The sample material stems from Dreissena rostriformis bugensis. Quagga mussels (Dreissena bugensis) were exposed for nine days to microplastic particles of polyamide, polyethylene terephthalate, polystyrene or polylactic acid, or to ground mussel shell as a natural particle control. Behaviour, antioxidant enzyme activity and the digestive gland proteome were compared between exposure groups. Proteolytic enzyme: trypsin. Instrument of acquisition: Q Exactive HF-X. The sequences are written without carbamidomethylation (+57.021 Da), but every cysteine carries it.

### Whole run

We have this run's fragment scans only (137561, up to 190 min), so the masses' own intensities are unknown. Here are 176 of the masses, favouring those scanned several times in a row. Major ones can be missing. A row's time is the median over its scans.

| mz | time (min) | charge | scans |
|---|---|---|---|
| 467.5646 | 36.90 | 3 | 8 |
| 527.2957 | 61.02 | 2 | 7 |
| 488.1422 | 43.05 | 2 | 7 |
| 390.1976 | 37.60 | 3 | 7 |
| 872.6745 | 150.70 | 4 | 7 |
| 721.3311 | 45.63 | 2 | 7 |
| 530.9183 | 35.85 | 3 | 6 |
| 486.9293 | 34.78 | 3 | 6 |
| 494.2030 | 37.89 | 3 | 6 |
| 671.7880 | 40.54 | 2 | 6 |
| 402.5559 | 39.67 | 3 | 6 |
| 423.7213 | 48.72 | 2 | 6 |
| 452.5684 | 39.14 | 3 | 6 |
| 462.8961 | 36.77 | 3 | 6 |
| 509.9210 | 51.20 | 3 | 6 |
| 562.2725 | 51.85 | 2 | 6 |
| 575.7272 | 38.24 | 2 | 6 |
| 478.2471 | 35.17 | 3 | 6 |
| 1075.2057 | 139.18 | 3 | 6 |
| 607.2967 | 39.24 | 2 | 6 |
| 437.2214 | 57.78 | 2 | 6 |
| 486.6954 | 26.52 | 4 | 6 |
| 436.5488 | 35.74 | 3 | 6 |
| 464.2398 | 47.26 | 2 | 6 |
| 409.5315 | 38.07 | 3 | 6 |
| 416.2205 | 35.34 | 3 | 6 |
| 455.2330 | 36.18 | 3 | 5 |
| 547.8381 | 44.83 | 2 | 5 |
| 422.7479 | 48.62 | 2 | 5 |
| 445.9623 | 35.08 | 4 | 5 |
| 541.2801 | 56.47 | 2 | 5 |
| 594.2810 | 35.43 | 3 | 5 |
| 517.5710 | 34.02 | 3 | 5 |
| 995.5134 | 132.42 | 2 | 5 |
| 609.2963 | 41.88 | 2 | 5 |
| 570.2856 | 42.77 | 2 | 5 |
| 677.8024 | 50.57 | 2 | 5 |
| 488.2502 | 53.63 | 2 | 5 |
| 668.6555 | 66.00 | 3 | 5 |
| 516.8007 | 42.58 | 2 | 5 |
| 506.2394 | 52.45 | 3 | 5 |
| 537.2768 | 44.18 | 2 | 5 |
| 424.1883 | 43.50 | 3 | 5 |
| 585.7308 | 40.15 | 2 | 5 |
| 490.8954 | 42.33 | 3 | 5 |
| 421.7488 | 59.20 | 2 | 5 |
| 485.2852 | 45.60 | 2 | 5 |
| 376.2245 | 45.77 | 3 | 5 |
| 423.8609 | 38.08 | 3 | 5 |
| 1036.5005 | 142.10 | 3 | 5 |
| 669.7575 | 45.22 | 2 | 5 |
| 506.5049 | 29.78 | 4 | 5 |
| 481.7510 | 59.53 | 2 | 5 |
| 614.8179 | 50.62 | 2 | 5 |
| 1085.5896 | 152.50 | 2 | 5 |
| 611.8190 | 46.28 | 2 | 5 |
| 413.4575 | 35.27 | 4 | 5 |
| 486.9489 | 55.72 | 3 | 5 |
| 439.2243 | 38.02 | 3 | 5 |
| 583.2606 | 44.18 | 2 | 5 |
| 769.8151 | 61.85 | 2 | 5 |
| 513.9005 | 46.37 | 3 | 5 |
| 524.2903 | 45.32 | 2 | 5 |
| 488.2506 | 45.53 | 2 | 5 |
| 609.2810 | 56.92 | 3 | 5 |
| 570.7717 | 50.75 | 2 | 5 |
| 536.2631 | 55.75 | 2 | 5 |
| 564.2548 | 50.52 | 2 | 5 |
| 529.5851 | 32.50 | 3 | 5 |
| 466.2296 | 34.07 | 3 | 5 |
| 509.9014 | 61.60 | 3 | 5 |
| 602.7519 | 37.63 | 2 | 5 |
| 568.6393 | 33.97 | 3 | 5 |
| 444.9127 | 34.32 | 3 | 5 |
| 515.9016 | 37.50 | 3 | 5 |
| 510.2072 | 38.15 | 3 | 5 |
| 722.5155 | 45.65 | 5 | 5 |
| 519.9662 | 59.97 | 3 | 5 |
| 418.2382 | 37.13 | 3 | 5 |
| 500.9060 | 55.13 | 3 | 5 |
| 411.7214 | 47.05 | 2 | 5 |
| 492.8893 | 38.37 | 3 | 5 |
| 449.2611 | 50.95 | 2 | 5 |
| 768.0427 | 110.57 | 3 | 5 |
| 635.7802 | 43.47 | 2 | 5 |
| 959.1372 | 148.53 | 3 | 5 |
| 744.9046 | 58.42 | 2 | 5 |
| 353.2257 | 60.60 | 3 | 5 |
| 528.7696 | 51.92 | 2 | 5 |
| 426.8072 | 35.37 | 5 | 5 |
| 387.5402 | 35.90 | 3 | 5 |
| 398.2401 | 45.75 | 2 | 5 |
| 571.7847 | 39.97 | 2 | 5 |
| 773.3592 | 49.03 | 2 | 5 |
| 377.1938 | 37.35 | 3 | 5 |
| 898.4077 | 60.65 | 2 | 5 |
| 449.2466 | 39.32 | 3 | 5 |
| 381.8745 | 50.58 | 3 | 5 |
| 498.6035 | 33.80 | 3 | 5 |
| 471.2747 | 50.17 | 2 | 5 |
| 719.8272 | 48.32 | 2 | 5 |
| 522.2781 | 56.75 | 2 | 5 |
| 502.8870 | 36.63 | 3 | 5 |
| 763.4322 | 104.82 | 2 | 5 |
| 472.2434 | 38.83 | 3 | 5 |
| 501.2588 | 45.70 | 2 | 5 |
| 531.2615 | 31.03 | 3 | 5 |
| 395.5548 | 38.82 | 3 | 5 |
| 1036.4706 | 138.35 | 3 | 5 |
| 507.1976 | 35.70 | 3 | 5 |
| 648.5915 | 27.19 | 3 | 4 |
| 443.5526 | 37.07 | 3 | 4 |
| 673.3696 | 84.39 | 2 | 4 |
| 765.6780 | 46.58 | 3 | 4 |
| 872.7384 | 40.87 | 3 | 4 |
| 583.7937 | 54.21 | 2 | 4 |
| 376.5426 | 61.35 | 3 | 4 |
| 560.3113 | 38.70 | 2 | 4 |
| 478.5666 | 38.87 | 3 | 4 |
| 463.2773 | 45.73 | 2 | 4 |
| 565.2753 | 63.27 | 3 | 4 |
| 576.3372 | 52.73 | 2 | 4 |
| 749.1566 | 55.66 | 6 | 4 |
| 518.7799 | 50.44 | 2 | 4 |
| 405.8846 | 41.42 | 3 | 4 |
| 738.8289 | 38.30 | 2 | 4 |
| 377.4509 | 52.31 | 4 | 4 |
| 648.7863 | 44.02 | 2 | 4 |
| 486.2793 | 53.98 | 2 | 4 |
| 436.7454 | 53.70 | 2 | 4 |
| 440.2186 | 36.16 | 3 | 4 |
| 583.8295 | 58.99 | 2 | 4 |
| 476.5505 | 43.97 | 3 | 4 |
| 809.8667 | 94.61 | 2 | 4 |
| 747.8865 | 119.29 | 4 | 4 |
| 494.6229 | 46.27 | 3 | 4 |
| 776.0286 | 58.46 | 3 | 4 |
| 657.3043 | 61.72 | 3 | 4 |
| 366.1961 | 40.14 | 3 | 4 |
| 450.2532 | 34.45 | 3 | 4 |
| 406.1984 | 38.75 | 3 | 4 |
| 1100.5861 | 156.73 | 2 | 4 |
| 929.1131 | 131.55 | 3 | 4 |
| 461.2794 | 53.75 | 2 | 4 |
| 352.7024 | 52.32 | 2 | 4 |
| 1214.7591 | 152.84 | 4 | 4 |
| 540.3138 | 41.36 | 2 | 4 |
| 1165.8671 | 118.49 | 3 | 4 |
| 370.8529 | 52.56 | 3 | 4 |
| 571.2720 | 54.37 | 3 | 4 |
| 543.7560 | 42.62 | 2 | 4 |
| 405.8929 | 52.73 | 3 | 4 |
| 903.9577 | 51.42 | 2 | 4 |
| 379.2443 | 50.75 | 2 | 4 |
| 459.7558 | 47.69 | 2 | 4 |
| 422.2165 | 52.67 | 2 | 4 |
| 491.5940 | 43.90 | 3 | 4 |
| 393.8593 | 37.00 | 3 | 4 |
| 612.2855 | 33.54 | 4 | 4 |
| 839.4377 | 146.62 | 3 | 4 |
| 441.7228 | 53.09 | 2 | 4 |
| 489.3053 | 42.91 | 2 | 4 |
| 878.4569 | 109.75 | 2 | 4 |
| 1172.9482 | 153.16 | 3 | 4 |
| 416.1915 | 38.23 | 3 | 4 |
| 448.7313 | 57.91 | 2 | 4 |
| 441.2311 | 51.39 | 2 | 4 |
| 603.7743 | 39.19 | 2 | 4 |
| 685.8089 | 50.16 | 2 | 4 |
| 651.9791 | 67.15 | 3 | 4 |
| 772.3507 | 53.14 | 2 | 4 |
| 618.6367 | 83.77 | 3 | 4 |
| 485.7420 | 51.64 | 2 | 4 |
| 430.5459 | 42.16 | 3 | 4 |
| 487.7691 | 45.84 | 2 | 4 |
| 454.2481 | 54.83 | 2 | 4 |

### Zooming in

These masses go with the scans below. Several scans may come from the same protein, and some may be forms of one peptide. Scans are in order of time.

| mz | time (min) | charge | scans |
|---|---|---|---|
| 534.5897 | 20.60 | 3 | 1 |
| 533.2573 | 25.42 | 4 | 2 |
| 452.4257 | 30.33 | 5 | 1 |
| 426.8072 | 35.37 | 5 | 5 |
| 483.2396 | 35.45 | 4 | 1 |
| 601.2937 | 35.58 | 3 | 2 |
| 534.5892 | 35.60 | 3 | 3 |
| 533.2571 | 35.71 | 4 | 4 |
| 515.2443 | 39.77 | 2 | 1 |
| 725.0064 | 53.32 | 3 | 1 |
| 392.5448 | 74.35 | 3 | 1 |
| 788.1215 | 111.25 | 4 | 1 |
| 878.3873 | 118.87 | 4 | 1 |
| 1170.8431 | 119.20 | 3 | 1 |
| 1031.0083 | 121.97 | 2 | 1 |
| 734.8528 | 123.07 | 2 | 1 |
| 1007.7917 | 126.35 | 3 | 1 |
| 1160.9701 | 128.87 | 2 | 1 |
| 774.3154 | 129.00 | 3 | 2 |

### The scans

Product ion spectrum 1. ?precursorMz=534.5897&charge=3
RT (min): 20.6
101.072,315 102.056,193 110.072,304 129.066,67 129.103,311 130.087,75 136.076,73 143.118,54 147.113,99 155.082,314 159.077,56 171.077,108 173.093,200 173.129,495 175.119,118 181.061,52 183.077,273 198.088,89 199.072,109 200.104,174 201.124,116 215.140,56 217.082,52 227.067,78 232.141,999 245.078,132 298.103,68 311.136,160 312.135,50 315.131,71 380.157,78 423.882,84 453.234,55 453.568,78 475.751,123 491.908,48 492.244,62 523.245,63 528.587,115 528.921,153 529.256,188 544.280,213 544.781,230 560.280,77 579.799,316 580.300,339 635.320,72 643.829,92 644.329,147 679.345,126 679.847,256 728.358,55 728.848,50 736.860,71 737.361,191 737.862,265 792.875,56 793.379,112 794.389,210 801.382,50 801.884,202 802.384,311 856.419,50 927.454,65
Ion assignments:
- 175.119: y1
- 232.141: y2
- 560.280: y5
- 794.389: y7
- 475.751: y8 2+
- 544.280: y9 2+
- 579.799: y10 2+
- 643.829: y11 2+
- 679.345: y12 2+
- 453.234: y12 3+
- 736.860: y13 2+
- 245.078: b2
- 635.320: y11-NH3 2+
- 227.067: b2-H2O
- 298.103: b3-H2O
- 102.056: a1
- 217.082: a2
- 528.587: precursor-H2O 3+
- 801.382: precursor 2+
- 315.131: internal DAQ
- 101.072: imm. Q
- 110.072: imm. H
- 453.568: y12 3+ iso1
- 528.921: precursor-H2O 3+ iso1
- 529.256: precursor-H2O 3+ iso2
- 544.781: y9 2+ iso1
- 580.300: y10 2+ iso1
Top candidate: EDAQAHRPHNVDGR
Probability correct: 0.99
Protein: RRM domain-containing protein (DPMN_153994, A0A9D4J5B4, Dreissena polymorpha)

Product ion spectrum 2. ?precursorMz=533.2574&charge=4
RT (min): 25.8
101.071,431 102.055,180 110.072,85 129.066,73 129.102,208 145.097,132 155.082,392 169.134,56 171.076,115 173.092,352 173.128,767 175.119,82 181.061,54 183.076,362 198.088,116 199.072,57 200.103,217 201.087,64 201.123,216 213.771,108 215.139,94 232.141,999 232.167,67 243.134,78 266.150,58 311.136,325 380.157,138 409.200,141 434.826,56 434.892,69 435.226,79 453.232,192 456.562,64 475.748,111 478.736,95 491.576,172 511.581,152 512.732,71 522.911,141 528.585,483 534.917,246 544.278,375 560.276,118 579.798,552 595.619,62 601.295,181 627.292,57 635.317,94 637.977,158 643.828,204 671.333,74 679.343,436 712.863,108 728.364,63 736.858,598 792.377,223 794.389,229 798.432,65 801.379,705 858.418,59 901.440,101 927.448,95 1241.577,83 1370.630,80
Against scan 1, the neutral mass is about 528.25 Da heavier. The peaks in common include scan 1's y7, y8 2+, y9 2+, y10 2+, y11 2+, y12 2+, y12 3+ and y13 2+.
Ion assignments:
- 175.119: y1
- 232.141: y2
- 560.276: y5
- 794.389: y7
- 475.748: y8 2+
- 544.278: y9 2+
- 579.798: y10 2+
- 643.828: y11 2+
- 679.343: y12 2+
- 453.232: y12 3+
- 736.858: y13 2+
- 491.576: y13 3+
- 801.379: y14 2+
- 901.440: y16 2+
- 601.295: y16 3+
- 201.087: b2
- 635.317: y11-NH3 2+
- 792.377: y14-H2O 2+
- 183.076: b2-H2O
- 311.136: b3-H2O
- 102.055: a1
- 173.092: a2
- 173.128: internal SI-CO
- 200.103: internal AQ
- 201.123: internal SI
- 215.139: internal IE-CO
- 243.134: internal IE
- 101.071: imm. Q
- 110.072: imm. H
Top candidate: EAQSIEDAQAHRPHNVDGR
Probability correct: 0.99
Protein: RRM domain-containing protein (DPMN_153994, A0A9D4J5B4, Dreissena polymorpha)

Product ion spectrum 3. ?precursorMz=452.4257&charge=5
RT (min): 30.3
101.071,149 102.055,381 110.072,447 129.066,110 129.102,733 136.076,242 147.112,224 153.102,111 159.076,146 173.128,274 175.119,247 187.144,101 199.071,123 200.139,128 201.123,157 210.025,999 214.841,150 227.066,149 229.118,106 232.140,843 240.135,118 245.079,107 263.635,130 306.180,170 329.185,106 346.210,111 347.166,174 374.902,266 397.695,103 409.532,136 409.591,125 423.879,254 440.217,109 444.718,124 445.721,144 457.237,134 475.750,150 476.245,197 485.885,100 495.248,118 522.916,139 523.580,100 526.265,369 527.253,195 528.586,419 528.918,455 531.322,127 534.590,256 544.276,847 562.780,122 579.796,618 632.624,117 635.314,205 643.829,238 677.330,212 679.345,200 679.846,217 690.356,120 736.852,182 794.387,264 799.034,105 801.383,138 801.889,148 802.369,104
Against scan 2, the neutral mass is about 128.09 Da heavier. Shared peaks include scan 2's y2, y7, y8 2+, y10 2+, y11 2+, y12 2+, y13 2+ and y14 2+. Moved by the same mass: that scan's b2 to 329.185 (b3 here).
Ion assignments:
- 175.119: y1
- 232.140: y2
- 347.166: y3
- 794.387: y7
- 397.695: y7 2+
- 475.750: y8 2+
- 579.796: y10 2+
- 643.829: y11 2+
- 679.345: y12 2+
- 736.852: y13 2+
- 801.383: y14 2+
- 534.590: y14 3+
- 329.185: b3
- 457.237: b4
- 544.276: b5
- 635.314: y11-NH3 2+
- 240.135: b2-H2O
- 440.217: b4-NH3
- 526.265: b5-H2O
- 527.253: b5-NH3
- 263.635: b5-H2O 2+
- 173.128: internal SI-CO
- 201.123: internal SI
- 227.066: internal ED-H2O
- 245.079: internal ED
- 101.071: imm. Q
- 102.055: imm. E
- 110.072: imm. H
- 679.846: y12 2+ iso1
- 801.889: y14 2+ iso1
Top candidate: KEAQSIEDAQAHRPHNVDGR
Probability correct: 0.99
Protein: RRM domain-containing protein (DPMN_153994, A0A9D4J5B4, Dreissena polymorpha)

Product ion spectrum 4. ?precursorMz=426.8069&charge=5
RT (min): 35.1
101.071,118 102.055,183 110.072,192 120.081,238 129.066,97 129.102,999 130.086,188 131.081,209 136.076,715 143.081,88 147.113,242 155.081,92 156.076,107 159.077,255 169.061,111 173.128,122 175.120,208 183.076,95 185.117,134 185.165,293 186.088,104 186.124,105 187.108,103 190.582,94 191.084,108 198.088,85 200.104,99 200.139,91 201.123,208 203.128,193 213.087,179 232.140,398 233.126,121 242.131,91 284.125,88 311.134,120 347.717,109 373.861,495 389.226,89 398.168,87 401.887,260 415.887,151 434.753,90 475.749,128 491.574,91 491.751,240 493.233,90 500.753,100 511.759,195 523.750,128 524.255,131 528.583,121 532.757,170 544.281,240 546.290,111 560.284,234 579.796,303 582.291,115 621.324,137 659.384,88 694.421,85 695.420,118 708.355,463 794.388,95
The same neutral mass as scan 2, in a different charge state, but 9 min later. Recurring here: that scan's y1, y2, y5, y7, y8 2+, y9 2+, y10 2+ and y13 3+.
Ion assignments:
- 175.120: y1
- 232.140: y2
- 560.284: y5
- 794.388: y7
- 475.749: y8 2+
- 544.281: y9 2+
- 579.796: y10 2+
- 491.574: y13 3+
- 524.255: b14 3+
- 183.076: b2-H2O
- 311.134: b3-H2O
- 398.168: b4-H2O
- 102.055: a1
- 101.071: imm. Q
- 110.072: imm. H
Top candidate: EAQSIEDAQAHRPHNVDGR
Probability correct: 0.90
Protein: RRM domain-containing protein (DPMN_153994, A0A9D4J5B4, Dreissena polymorpha)

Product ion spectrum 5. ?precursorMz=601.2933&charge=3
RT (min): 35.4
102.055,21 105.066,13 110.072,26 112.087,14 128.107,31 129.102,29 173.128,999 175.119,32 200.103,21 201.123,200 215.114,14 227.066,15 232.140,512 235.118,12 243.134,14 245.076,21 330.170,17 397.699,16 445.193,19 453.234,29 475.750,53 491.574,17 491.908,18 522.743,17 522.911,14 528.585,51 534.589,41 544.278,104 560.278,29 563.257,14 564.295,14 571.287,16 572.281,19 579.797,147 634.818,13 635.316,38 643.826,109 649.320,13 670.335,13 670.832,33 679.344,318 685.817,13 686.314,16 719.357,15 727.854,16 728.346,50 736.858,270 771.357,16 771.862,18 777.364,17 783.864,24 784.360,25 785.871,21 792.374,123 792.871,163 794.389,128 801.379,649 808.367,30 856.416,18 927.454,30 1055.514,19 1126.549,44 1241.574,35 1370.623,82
Compared with scan 1, the neutral mass is about 200.11 Da heavier. The peaks in common include that scan's y5, y7, y8 2+, y9 2+, y10 2+, y11 2+, y12 2+ and y13 2+. Shifted by that mass: scan 1's b2 to 445.193 (b4 here).
Ion assignments:
- 175.119: y1
- 232.140: y2
- 560.278: y5
- 794.389: y7
- 397.699: y7 2+
- 475.750: y8 2+
- 544.278: y9 2+
- 579.797: y10 2+
- 643.826: y11 2+
- 679.344: y12 2+
- 736.858: y13 2+
- 491.574: y13 3+
- 801.379: y14 2+
- 534.589: y14 3+
- 572.281: y15 3+
- 201.123: b2
- 330.170: b3
- 445.193: b4
- 785.871: b14 2+
- 215.114: y2-NH3
- 777.364: y7-NH3
- 571.287: y10-NH3 2+
- 634.818: y11-H2O 2+
- 635.316: y11-NH3 2+
- 670.335: y12-H2O 2+
- 670.832: y12-NH3 2+
- 727.854: y13-H2O 2+
- 792.374: y14-H2O 2+
- 792.871: y14-NH3 2+
- 719.357: b13-H2O 2+
- 173.128: a2
- 200.103: internal AQ
- 227.066: internal ED-H2O
- 235.118: internal PH
- 243.134: internal IE
- 245.076: internal ED
- 563.257: internal PHNVD
- 102.055: imm. E
- 110.072: imm. H
- 112.087: imm. R-NH3
- 491.908: y13 3+ iso1
Top candidate: SIEDAQAHRPHNVDGR
Probability correct: 0.99
Protein: RRM domain-containing protein (DPMN_153994, A0A9D4J5B4, Dreissena polymorpha)

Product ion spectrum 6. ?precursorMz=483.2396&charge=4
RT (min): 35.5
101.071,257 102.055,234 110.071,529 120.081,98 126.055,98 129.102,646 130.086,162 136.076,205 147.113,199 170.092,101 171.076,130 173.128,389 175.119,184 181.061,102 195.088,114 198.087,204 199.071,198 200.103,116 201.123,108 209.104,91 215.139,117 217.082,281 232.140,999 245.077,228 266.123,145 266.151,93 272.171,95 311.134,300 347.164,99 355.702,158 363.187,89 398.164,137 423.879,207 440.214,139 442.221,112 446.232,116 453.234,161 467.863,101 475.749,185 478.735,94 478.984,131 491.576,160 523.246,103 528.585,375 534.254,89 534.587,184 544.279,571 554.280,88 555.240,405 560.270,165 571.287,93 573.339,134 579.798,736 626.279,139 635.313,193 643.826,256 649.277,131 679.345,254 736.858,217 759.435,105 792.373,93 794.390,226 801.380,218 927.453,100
Relative to scan 5, the neutral mass is about 128.07 Da heavier. Recurring here: that scan's y9 2+, y10 2+, y11 2+, y12 2+, y13 2+, y13 3+, y14 2+ and y14 3+.
Ion assignments:
- 175.119: y1
- 232.140: y2
- 347.164: y3
- 446.232: y4
- 794.390: y7
- 475.749: y8 2+
- 544.279: y9 2+
- 363.187: y9 3+
- 579.798: y10 2+
- 643.826: y11 2+
- 679.345: y12 2+
- 453.234: y12 3+
- 736.858: y13 2+
- 491.576: y13 3+
- 801.380: y14 2+
- 534.587: y14 3+
- 571.287: y10-NH3 2+
- 635.313: y11-NH3 2+
- 198.087: b2-H2O
- 199.071: b2-NH3
- 440.214: b4-H2O
- 555.240: b5-H2O
- 626.279: b6-H2O
- 101.071: a1
- 478.735: precursor-H2O 4+
- 478.984: precursor-NH3 4+
- 173.128: internal SI-CO
- 200.103: internal AQ
- 201.123: internal SI
- 209.104: internal AH
- 217.082: internal ED-CO
- 245.077: internal ED
- 102.055: imm. E
- 110.071: imm. H
Top candidate: QSIEDAQAHRPHNVDGR
Probability correct: 0.99
Protein: RRM domain-containing protein (DPMN_153994, A0A9D4J5B4, Dreissena polymorpha)

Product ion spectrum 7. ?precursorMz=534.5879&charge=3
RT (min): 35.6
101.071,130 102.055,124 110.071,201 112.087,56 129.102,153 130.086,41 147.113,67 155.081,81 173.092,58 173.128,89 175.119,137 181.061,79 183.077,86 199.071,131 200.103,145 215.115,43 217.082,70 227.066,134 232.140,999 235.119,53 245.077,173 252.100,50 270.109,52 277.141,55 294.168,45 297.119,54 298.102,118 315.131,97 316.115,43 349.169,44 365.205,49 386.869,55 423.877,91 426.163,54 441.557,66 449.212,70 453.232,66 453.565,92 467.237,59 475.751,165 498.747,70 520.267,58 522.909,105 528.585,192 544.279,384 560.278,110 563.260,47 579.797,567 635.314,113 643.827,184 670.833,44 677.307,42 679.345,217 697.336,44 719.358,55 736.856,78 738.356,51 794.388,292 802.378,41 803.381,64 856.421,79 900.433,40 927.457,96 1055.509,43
The same precursor as scan 1, but 15 min later. Recurring here: scan 1's y7, y8 2+, y9 2+, y10 2+, y11 2+, y12 2+, y12 3+ and y13 2+.
Ion assignments:
- 175.119: y1
- 232.140: y2
- 560.278: y5
- 697.336: y6
- 349.169: y6 2+
- 794.388: y7
- 475.751: y8 2+
- 544.279: y9 2+
- 579.797: y10 2+
- 643.827: y11 2+
- 679.345: y12 2+
- 453.232: y12 3+
- 736.856: y13 2+
- 245.077: b2
- 316.115: b3
- 215.115: y2-NH3
- 467.237: y8-NH3 2+
- 635.314: y11-NH3 2+
- 670.833: y12-NH3 2+
- 227.066: b2-H2O
- 298.102: b3-H2O
- 426.163: b4-H2O
- 102.055: a1
- 217.082: a2
- 528.585: precursor-H2O 3+
- 200.103: internal AQ
- 235.119: internal PH
- 294.168: internal HR
- 315.131: internal DAQ
- 365.205: internal AHR
- 563.260: internal PHNVD
- 101.071: imm. Q
- 110.071: imm. H
- 112.087: imm. R-NH3
- 453.565: y12 3+ iso1
Top candidate: EDAQAHRPHNVDGR
Probability correct: 0.99
Protein: RRM domain-containing protein (DPMN_153994, A0A9D4J5B4, Dreissena polymorpha)

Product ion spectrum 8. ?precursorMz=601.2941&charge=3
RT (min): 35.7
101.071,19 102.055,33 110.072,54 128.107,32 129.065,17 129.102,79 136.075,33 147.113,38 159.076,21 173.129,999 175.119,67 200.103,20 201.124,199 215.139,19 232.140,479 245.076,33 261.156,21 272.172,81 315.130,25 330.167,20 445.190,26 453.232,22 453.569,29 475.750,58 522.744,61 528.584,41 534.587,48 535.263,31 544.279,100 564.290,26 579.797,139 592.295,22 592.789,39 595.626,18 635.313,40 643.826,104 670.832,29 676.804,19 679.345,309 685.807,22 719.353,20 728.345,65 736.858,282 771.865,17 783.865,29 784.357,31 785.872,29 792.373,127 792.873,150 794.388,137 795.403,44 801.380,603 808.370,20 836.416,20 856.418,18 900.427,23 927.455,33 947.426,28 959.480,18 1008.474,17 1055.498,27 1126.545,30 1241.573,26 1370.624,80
The same precursor as scan 5 and at about the same time. The peaks in common include scan 5's y8 2+, y9 2+, y10 2+, y11 2+, y12 2+, y13 2+, y14 2+ and y14 3+.
Ion assignments:
- 175.119: y1
- 232.140: y2
- 794.388: y7
- 475.750: y8 2+
- 544.279: y9 2+
- 579.797: y10 2+
- 643.826: y11 2+
- 679.345: y12 2+
- 736.858: y13 2+
- 801.380: y14 2+
- 534.587: y14 3+
- 201.124: b2
- 330.167: b3
- 445.190: b4
- 785.872: b14 2+
- 635.313: y11-NH3 2+
- 670.832: y12-NH3 2+
- 792.373: y14-H2O 2+
- 792.873: y14-NH3 2+
- 719.353: b13-H2O 2+
- 173.129: a2
- 200.103: internal AQ
- 245.076: internal ED
- 315.130: internal DAQ
- 101.071: imm. Q
- 102.055: imm. E
- 110.072: imm. H
Top candidate: SIEDAQAHRPHNVDGR
Probability correct: 0.99
Protein: RRM domain-containing protein (DPMN_153994, A0A9D4J5B4, Dreissena polymorpha)

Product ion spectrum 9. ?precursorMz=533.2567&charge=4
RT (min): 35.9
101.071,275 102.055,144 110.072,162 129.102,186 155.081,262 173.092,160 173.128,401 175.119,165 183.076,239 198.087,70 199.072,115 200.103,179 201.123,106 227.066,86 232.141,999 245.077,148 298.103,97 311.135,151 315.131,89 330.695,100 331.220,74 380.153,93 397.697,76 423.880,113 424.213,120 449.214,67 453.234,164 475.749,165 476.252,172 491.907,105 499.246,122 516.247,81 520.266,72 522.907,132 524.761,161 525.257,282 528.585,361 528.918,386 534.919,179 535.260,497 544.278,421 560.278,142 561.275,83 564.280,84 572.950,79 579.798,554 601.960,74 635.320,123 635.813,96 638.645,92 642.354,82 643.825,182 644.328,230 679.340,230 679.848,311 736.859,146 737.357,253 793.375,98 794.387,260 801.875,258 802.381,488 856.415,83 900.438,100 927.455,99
The same neutral mass as scan 4, in a different charge state. The peaks in common include scan 4's y1, y2, y5, y7, y8 2+, y9 2+ and y10 2+.
Ion assignments:
- 175.119: y1
- 232.141: y2
- 560.278: y5
- 794.387: y7
- 397.697: y7 2+
- 475.749: y8 2+
- 544.278: y9 2+
- 579.798: y10 2+
- 643.825: y11 2+
- 679.340: y12 2+
- 453.234: y12 3+
- 736.859: y13 2+
- 183.076: b2-H2O
- 311.135: b3-H2O
- 102.055: a1
- 173.092: a2
- 315.131: internal DAQ
- 101.071: imm. Q
- 110.072: imm. H
- 476.252: y8 2+ iso1
- 644.328: y11 2+ iso1
- 679.848: y12 2+ iso1
- 737.357: y13 2+ iso1
Top candidate: EAQSIEDAQAHRPHNVDGR
Probability correct: 0.99
Protein: RRM domain-containing protein (DPMN_153994, A0A9D4J5B4, Dreissena polymorpha)

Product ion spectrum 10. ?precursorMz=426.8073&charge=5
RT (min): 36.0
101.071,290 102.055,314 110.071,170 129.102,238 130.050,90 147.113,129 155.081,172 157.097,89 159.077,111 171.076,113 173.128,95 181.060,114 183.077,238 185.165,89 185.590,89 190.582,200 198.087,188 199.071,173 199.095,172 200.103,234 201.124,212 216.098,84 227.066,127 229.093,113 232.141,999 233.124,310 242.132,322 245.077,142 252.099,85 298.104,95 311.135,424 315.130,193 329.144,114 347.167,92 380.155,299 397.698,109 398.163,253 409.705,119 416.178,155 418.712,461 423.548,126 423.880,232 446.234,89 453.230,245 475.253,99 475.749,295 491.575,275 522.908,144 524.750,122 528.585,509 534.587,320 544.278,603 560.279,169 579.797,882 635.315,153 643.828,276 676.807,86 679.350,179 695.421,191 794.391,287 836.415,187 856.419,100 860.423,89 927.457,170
The same neutral mass as scan 2, at another charge, but 10 min later. The peaks in common include scan 2's y7, y8 2+, y9 2+, y10 2+, y11 2+, y12 2+, y12 3+ and y13 3+.
Ion assignments:
- 232.141: y2
- 347.167: y3
- 446.234: y4
- 560.279: y5
- 794.391: y7
- 397.698: y7 2+
- 475.749: y8 2+
- 544.278: y9 2+
- 579.797: y10 2+
- 643.828: y11 2+
- 679.350: y12 2+
- 453.230: y12 3+
- 491.575: y13 3+
- 534.587: y14 3+
- 329.144: b3
- 416.178: b4
- 635.315: y11-NH3 2+
- 183.077: b2-H2O
- 311.135: b3-H2O
- 398.163: b4-H2O
- 102.055: a1
- 173.128: internal SI-CO
- 198.087: internal QS-H2O
- 200.103: internal AQ
- 201.124: internal SI
- 216.098: internal QS
- 227.066: internal ED-H2O
- 245.077: internal ED
- 315.130: internal DAQ
- 101.071: imm. Q
- 110.071: imm. H
Top candidate: EAQSIEDAQAHRPHNVDGR
Probability correct: 0.99
Protein: RRM domain-containing protein (DPMN_153994, A0A9D4J5B4, Dreissena polymorpha)

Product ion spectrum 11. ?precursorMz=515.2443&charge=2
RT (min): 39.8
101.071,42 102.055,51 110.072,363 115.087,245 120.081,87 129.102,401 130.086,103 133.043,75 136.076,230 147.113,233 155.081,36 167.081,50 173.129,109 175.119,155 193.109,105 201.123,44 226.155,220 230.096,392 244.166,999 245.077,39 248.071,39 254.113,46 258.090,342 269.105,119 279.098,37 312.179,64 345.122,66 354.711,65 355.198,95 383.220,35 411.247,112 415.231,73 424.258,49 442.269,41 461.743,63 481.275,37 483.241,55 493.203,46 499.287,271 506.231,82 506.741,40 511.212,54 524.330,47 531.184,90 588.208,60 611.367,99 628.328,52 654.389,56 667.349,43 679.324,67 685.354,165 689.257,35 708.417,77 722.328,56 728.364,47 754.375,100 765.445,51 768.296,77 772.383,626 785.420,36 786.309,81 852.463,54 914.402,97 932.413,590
Ion assignments: none made
Top candidate: unknown

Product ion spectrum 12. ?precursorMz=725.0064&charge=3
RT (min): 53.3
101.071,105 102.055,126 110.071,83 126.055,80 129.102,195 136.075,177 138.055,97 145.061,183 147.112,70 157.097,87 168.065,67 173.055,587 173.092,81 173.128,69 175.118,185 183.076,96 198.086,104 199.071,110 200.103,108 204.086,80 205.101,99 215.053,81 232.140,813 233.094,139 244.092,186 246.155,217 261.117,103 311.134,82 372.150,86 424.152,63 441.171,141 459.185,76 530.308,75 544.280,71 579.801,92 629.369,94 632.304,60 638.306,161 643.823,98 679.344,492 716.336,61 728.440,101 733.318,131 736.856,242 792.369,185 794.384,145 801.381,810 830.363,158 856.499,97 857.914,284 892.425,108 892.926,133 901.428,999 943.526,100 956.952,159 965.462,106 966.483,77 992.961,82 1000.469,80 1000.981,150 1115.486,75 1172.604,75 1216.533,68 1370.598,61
Against scan 2, this peptide measures about 43.00 Da heavier. Shared peaks include that scan's y7, y9 2+, y10 2+, y11 2+, y12 2+, y13 2+, y14 2+ and y16 2+.
Ion assignments:
- 175.118: y1
- 232.140: y2
- 794.384: y7
- 544.280: y9 2+
- 579.801: y10 2+
- 643.823: y11 2+
- 679.344: y12 2+
- 736.856: y13 2+
- 801.381: y14 2+
- 857.914: y15 2+
- 901.428: y16 2+
- 965.462: y17 2+
- 1000.981: y18 2+
- 173.055: b1
- 244.092: b2
- 372.150: b3
- 459.185: b4
- 792.369: y14-H2O 2+
- 892.425: y16-H2O 2+
- 892.926: y16-NH3 2+
- 956.952: y17-NH3 2+
- 441.171: b4-H2O
- 145.061: a1
- 200.103: internal AQ
- 101.071: imm. Q
- 102.055: imm. E
- 110.071: imm. H
Top candidate: (carb)-EAQSIEDAQAHRPHNVDGR
Probability correct: 0.90
Protein: RRM domain-containing protein (DPMN_153994, A0A9D4J5B4, Dreissena polymorpha)

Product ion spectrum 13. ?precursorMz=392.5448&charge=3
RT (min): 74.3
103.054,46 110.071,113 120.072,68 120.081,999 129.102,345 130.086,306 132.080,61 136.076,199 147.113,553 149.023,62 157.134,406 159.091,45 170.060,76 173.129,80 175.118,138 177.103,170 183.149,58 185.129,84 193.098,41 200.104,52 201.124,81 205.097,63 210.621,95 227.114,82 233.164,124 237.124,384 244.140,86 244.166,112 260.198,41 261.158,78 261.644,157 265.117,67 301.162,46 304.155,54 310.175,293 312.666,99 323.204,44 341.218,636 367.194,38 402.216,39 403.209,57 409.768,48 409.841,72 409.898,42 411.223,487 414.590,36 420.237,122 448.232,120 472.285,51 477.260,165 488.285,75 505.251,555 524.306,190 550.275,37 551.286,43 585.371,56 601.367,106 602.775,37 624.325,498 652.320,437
Ion assignments:
- 147.113: y1
- 310.175: y2
- 411.223: y3
- 524.306: y4
- 244.140: b2
- 301.162: b3
- 448.232: b4
- 505.251: b5
- 652.320: b6
- 129.102: y1-H2O
- 130.086: y1-NH3
- 227.114: b2-NH3
- 420.237: a4
- 477.260: a5
- 624.325: a6
- 177.103: internal GF-CO
- 205.097: internal GF
- 233.164: internal FI-CO
- 237.124: internal TY-CO
- 261.158: internal FI
- 265.117: internal TY
- 120.081: imm. F
- 136.076: imm. Y
Top candidate: SRGFGFITYK
Probability correct: 0.99
Protein: RRM domain-containing protein (DPMN_153994, A0A9D4J5B4, Dreissena polymorpha)

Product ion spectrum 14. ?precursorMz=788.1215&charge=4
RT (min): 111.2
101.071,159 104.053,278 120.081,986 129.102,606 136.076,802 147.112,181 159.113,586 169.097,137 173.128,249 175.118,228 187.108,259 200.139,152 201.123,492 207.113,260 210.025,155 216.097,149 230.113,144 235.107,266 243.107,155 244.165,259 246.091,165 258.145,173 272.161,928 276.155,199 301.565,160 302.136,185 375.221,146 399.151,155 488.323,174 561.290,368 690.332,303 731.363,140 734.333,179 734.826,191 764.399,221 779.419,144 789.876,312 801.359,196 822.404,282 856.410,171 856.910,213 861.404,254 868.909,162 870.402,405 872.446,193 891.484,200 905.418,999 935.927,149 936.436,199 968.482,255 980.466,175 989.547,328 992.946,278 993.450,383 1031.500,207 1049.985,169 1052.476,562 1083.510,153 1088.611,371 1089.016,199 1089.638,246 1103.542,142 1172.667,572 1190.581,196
Ion assignments:
- 147.112: y1
- 276.155: y2
- 375.221: y3
- 561.290: y5
- 690.332: y6
- 905.418: y8
- 1052.476: y9
- 488.323: b4
- 731.363: b14 2+
- 870.402: b16 2+
- 935.927: b17 2+
- 992.946: b18 2+
- 129.102: y1-H2O
- 258.145: y2-H2O
- 801.359: y7-NH3
- 861.404: b16-H2O 2+
- 101.071: imm. Q
- 104.053: imm. M
- 120.081: imm. F
- 136.076: imm. Y
- 936.436: b17 2+ iso1
- 993.450: b18 2+ iso1
Top candidate: KLFVGGVKDGDTEDDYMNLFSQEGEVEK
Probability correct: 0.90
Protein: RRM domain-containing protein (DPMN_153994, A0A9D4J5B4, Dreissena polymorpha)

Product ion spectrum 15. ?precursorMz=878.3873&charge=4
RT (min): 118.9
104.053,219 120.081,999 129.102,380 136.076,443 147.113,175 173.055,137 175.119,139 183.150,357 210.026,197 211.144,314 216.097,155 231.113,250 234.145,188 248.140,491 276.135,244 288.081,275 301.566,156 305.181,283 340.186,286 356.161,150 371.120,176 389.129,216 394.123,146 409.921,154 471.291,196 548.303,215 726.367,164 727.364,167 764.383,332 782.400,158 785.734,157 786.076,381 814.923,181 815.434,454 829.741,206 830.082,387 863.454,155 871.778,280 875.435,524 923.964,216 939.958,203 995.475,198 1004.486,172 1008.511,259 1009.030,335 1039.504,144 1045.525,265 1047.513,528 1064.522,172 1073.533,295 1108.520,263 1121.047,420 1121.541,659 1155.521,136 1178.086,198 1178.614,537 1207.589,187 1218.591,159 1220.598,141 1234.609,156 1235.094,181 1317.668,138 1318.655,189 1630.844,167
Ion assignments:
- 147.113: y1
- 305.181: y3
- 548.303: y5
- 764.383: y7
- 863.454: y8
- 1108.520: y10
- 1207.589: y11
- 782.400: y14 2+
- 875.435: y16 2+
- 939.958: y17 2+
- 1047.513: y19 2+
- 1121.047: y20 2+
- 1234.609: y22 2+
- 173.055: b2
- 288.081: b3
- 389.129: b4
- 129.102: y1-H2O
- 1317.668: y12-H2O
- 1318.655: y12-NH3
- 995.475: y18-NH3 2+
- 371.120: b4-H2O
- 394.123: internal DDY
- 104.053: imm. M
- 120.081: imm. F
- 136.076: imm. Y
- 1121.541: y20 2+ iso1
Top candidate: DGDTEDDYMNLFSQEGEVEKVNMVTDKDTGK with an M+1 precursor
Probability correct: 0.95
Protein: RRM domain-containing protein (DPMN_153994, A0A9D4J5B4, Dreissena polymorpha)

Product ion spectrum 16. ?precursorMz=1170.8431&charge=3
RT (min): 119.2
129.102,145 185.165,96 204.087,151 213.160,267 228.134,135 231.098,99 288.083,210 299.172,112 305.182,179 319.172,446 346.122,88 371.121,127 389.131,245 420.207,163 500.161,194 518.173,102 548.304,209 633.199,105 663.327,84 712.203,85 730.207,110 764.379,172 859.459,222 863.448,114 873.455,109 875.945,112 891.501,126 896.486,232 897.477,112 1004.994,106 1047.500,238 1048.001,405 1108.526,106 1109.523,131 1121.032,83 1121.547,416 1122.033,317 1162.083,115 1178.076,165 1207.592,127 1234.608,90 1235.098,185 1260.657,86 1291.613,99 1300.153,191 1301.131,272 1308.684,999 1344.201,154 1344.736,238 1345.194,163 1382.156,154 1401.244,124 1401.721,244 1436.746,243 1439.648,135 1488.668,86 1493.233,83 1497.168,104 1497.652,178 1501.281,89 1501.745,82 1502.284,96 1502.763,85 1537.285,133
Ion assignments:
- 305.182: y3
- 420.207: y4
- 548.304: y5
- 663.327: y6
- 764.379: y7
- 863.448: y8
- 1108.526: y10
- 1207.592: y11
- 1048.001: y19 2+
- 1121.547: y20 2+
- 1178.076: y21 2+
- 1235.098: y22 2+
- 1382.156: y24 2+
- 1439.648: y25 2+
- 1497.168: y26 2+
- 288.083: b3
- 389.131: b4
- 518.173: b5
- 633.199: b6
- 129.102: y1-H2O
- 1291.613: y23-H2O 2+
- 1488.668: y26-NH3 2+
- 371.121: b4-H2O
- 500.161: b5-H2O
- 730.207: b7-H2O
- 346.122: internal DTE
- 1109.523: y10 iso1
Top candidate: DGDTEDDYMNLFSQ(deam)EGEVEKVNMVTDKDTGK
Probability correct: 0.35
Close rivals: DGDTEDDYMN(deam)LFSQEGEVEKVNMVTDKDTGK (0.30); DGDTEDDYMNLFSQEGEVEKVN(deam)MVTDKDTGK (0.10); anything else (0.25)
These differ only in where the modification sits.
Protein: RRM domain-containing protein (DPMN_153994, A0A9D4J5B4, Dreissena polymorpha), if the peptide is right

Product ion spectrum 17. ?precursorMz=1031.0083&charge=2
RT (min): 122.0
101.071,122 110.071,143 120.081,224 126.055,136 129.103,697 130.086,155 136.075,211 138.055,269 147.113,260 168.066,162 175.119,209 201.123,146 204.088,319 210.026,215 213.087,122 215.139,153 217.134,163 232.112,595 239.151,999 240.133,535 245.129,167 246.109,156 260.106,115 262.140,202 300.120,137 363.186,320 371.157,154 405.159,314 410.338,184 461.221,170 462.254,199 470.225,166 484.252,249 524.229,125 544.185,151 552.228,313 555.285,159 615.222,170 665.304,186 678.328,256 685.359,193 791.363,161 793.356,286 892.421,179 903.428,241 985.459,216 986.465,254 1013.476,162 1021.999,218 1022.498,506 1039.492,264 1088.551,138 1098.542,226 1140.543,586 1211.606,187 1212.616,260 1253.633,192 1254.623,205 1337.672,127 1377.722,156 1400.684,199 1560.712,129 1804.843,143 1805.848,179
Ion assignments: none made
Top candidate: unassigned

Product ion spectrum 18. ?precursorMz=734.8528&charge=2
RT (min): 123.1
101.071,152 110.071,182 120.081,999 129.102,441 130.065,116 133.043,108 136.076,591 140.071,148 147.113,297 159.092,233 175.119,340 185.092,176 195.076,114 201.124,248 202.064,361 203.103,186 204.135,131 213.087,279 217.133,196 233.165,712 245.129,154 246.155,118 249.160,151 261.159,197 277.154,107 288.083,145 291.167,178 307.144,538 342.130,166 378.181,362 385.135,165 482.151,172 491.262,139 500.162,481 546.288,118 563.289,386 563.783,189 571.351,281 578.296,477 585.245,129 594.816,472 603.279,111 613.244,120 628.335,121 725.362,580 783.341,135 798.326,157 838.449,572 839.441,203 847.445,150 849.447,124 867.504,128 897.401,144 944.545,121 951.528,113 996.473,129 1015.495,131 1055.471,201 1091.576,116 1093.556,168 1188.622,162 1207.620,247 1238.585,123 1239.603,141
Ion assignments:
- 147.113: y1
- 307.144: y2
- 378.181: y3
- 491.262: y4
- 578.296: y5
- 725.362: y6
- 838.449: y7
- 951.528: y8
- 129.102: y1-H2O
- 213.087: b2-H2O
- 385.135: b4-H2O
- 500.162: b5-H2O
- 613.244: b6-H2O
- 203.103: a2
- 288.083: internal GDD
- 120.081: imm. F
- 133.043: imm. C(cam)
Top candidate: ETGDDILFSLACK
Probability correct: 0.99
Protein: Ferric-chelate reductase 1 (DPMN_033942, A0A9D4RLG5, Dreissena polymorpha)
Further peaks fit a co-eluting peptide: WSAQKDWIPPFDAVGTISGK (3+), giving y2 204.135, y3 291.167, b8 1015.495, y11 1091.576, y12 1188.622

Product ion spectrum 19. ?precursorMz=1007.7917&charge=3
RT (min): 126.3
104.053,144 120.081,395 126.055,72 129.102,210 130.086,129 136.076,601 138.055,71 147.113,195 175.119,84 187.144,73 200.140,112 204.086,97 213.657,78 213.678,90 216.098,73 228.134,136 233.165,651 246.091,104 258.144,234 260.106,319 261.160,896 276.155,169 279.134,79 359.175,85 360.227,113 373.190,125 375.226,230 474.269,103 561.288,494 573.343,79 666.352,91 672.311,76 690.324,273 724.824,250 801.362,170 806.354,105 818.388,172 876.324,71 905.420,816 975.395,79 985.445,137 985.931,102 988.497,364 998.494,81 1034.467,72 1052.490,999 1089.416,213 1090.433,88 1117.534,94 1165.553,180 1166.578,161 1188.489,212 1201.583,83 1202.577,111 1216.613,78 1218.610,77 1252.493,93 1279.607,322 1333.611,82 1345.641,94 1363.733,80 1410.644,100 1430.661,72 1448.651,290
Relative to scan 14, the neutral mass is about 128.10 Da lighter. Recurring here: scan 14's y1, y2, y3, y5, y6, y8 and y9. Shifted by that mass, divided by the ion's charge: scan 14's b4 to 360.227 (b3 here), b16 2+ to 806.354 (b15 2+ here).
Ion assignments:
- 147.113: y1
- 276.155: y2
- 375.226: y3
- 561.288: y5
- 690.324: y6
- 818.388: y7
- 905.420: y8
- 1052.490: y9
- 1165.553: y10
- 1279.607: y11
- 1410.644: y12
- 261.160: b2
- 360.227: b3
- 474.269: b5
- 573.343: b6
- 988.497: b10
- 1218.610: b12
- 1333.611: b13
- 1448.651: b14
- 724.824: b14 2+
- 806.354: b15 2+
- 985.445: b18 2+
- 129.102: y1-H2O
- 130.086: y1-NH3
- 258.144: y2-H2O
- 672.311: y6-H2O
- 801.362: y7-NH3
- 1034.467: y9-H2O
- 1201.583: b12-NH3
- 1430.661: b14-H2O
- 233.165: a2
- 200.140: internal NL-CO
- 216.098: internal SQ
- 228.134: internal NL
- 246.091: internal MN
- 359.175: internal MNL
- 104.053: imm. M
- 120.081: imm. F
- 136.076: imm. Y
- 1202.577: b12-NH3 iso1
Top candidate: LFVGGVKDGDTEDDYMNLFSQEGEVEK
Probability correct: 0.99
Protein: RRM domain-containing protein (DPMN_153994, A0A9D4J5B4, Dreissena polymorpha)

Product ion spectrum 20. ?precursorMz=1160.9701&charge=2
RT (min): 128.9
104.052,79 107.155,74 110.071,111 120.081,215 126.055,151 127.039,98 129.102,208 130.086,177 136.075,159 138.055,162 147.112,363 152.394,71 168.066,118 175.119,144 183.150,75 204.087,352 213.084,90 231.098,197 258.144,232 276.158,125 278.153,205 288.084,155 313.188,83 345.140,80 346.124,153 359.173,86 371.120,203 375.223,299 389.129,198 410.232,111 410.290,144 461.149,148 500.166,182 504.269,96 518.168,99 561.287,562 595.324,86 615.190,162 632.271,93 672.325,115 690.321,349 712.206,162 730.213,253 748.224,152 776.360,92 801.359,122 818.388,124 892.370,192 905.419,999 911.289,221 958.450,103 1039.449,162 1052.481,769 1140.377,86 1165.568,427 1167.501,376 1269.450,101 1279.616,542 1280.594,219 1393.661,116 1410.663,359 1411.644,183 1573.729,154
Relative to scan 19, this peptide measures about 700.43 Da lighter. Recurring here: that scan's y5, y6, y7, y8, y9, y10, y11 and y12. Shifted by that mass: scan 19's b14 to 748.224 (b7 here).
Ion assignments:
- 147.112: y1
- 276.158: y2
- 375.223: y3
- 504.269: y4
- 561.287: y5
- 690.321: y6
- 818.388: y7
- 905.419: y8
- 1052.481: y9
- 1165.568: y10
- 1279.616: y11
- 1410.663: y12
- 1573.729: y13
- 288.084: b3
- 389.129: b4
- 518.168: b5
- 748.224: b7
- 911.289: b8
- 1269.450: b11
- 129.102: y1-H2O
- 130.086: y1-NH3
- 258.144: y2-H2O
- 672.325: y6-H2O
- 801.359: y7-NH3
- 371.120: b4-H2O
- 500.166: b5-H2O
- 615.190: b6-H2O
- 730.213: b7-H2O
- 213.084: internal TE-H2O
- 231.098: internal TE
- 345.140: internal SQE
- 346.124: internal DTE
- 359.173: internal MNL
- 461.149: internal DTED
- 104.052: imm. M
- 120.081: imm. F
- 136.075: imm. Y
Top candidate: DGDTEDDYMNLFSQEGEVEK
Probability correct: 0.99
Protein: RRM domain-containing protein (DPMN_153994, A0A9D4J5B4, Dreissena polymorpha)

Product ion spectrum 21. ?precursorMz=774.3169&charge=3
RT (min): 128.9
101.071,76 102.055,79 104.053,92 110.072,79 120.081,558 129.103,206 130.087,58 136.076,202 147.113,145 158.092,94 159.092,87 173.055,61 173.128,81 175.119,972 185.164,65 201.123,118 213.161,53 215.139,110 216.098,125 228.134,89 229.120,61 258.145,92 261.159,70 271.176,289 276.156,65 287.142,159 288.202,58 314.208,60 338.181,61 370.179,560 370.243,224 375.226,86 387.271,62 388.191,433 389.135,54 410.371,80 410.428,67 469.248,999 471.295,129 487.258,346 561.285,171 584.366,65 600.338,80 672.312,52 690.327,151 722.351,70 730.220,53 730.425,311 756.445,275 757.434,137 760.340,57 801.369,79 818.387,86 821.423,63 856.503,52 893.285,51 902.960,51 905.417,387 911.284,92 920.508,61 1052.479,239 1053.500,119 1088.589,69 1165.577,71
The same neutral mass as scan 20, at another charge and at about the same time. Recurring here: that scan's y2, y3, y5, y6, y7, y8, y9 and y10.
Ion assignments:
- 147.113: y1
- 276.156: y2
- 375.226: y3
- 561.285: y5
- 690.327: y6
- 818.387: y7
- 905.417: y8
- 1052.479: y9
- 1165.577: y10
- 173.055: b2
- 389.135: b4
- 911.284: b8
- 129.103: y1-H2O
- 130.087: y1-NH3
- 258.145: y2-H2O
- 672.312: y6-H2O
- 801.369: y7-NH3
- 730.220: b7-H2O
- 893.285: b8-H2O
- 101.071: imm. Q
- 102.055: imm. E
- 104.053: imm. M
- 120.081: imm. F
- 136.076: imm. Y
Top candidate: DGDTEDDYMNLFSQEGEVEK
Probability correct: 0.99
Protein: RRM domain-containing protein (DPMN_153994, A0A9D4J5B4, Dreissena polymorpha)

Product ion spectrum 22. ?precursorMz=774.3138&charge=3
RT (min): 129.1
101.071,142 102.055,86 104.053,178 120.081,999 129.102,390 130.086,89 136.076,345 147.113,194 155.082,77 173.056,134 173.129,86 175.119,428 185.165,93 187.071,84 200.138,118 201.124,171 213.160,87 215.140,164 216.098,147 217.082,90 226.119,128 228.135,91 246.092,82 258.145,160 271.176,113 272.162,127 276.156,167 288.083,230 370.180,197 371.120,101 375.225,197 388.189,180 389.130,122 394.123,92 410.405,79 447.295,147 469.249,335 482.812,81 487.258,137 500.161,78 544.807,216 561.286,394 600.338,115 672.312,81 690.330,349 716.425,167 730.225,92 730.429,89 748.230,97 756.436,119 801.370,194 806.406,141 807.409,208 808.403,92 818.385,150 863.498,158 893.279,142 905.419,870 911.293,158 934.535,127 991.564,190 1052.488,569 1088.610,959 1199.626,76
The same neutral mass as scan 20, in a different charge state and at about the same time. Shared peaks include scan 20's y1, y2, y3, y5, y6, y7, y8 and y9.
Ion assignments:
- 147.113: y1
- 276.156: y2
- 375.225: y3
- 561.286: y5
- 690.330: y6
- 818.385: y7
- 905.419: y8
- 1052.488: y9
- 173.056: b2
- 288.083: b3
- 389.130: b4
- 748.230: b7
- 911.293: b8
- 129.102: y1-H2O
- 130.086: y1-NH3
- 258.145: y2-H2O
- 672.312: y6-H2O
- 801.370: y7-NH3
- 371.120: b4-H2O
- 500.161: b5-H2O
- 730.225: b7-H2O
- 893.279: b8-H2O
- 187.071: internal EG
- 200.138: internal NL-CO
- 216.098: internal SQ
- 217.082: internal DT
- 228.135: internal NL
- 246.092: internal MN
- 394.123: internal DDY
- 101.071: imm. Q
- 102.055: imm. E
- 104.053: imm. M
- 120.081: imm. F
- 136.076: imm. Y
Top candidate: DGDTEDDYMNLFSQEGEVEK
Probability correct: 0.99
Protein: RRM domain-containing protein (DPMN_153994, A0A9D4J5B4, Dreissena polymorpha)

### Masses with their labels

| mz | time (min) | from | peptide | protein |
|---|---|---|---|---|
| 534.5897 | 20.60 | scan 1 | EDAQAHRPHNVDGR | RRM domain-containing protein (A0A9D4J5B4) |
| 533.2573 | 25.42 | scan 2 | EAQSIEDAQAHRPHNVDGR | RRM domain-containing protein (A0A9D4J5B4) |
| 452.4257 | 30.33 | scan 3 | KEAQSIEDAQAHRPHNVDGR | RRM domain-containing protein (A0A9D4J5B4) |
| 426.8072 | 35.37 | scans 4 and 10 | EAQSIEDAQAHRPHNVDGR | RRM domain-containing protein (A0A9D4J5B4) |
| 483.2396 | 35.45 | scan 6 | QSIEDAQAHRPHNVDGR | RRM domain-containing protein (A0A9D4J5B4) |
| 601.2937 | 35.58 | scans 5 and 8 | SIEDAQAHRPHNVDGR | RRM domain-containing protein (A0A9D4J5B4) |
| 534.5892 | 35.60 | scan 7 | EDAQAHRPHNVDGR | RRM domain-containing protein (A0A9D4J5B4) |
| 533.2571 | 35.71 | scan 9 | EAQSIEDAQAHRPHNVDGR | RRM domain-containing protein (A0A9D4J5B4) |
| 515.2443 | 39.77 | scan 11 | unassigned | - |
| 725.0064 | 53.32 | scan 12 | (carb)-EAQSIEDAQAHRPHNVDGR | RRM domain-containing protein (A0A9D4J5B4) |
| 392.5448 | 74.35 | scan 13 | SRGFGFITYK | RRM domain-containing protein (A0A9D4J5B4) |
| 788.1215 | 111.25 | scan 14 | KLFVGGVKDGDTEDDYMNLFSQEGEVEK | RRM domain-containing protein (A0A9D4J5B4) |
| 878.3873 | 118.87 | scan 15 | DGDTEDDYMNLFSQEGEVEKVNMVTDKDTGK with an M+1 precursor | RRM domain-containing protein (A0A9D4J5B4) |
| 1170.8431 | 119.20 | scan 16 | DGDTEDDYMNLFSQ(deam)EGEVEKVNMVTDKDTGK (only a guess) | RRM domain-containing protein (A0A9D4J5B4), if the peptide is right |
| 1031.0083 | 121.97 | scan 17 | unassigned | - |
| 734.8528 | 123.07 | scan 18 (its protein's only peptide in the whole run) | ETGDDILFSLACK | Ferric-chelate reductase 1 (A0A9D4RLG5) (rests on one peptide) |
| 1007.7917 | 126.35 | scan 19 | LFVGGVKDGDTEDDYMNLFSQEGEVEK | RRM domain-containing protein (A0A9D4J5B4) |
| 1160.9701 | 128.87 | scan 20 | DGDTEDDYMNLFSQEGEVEK | RRM domain-containing protein (A0A9D4J5B4) |
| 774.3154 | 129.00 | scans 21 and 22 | DGDTEDDYMNLFSQEGEVEK | RRM domain-containing protein (A0A9D4J5B4) |

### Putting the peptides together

- Scans 1, 2, 3, 4, 5, 6, 7, 8, 9, 10, 12, 13, 14, 15, 19, 20, 21 and 22: 10 peptides of RRM domain-containing protein (DPMN_153994, A0A9D4J5B4, Dreissena polymorpha). These scans cover residues 55-83 and 107-145 of its 201 residues. Scan 16 may belong here too.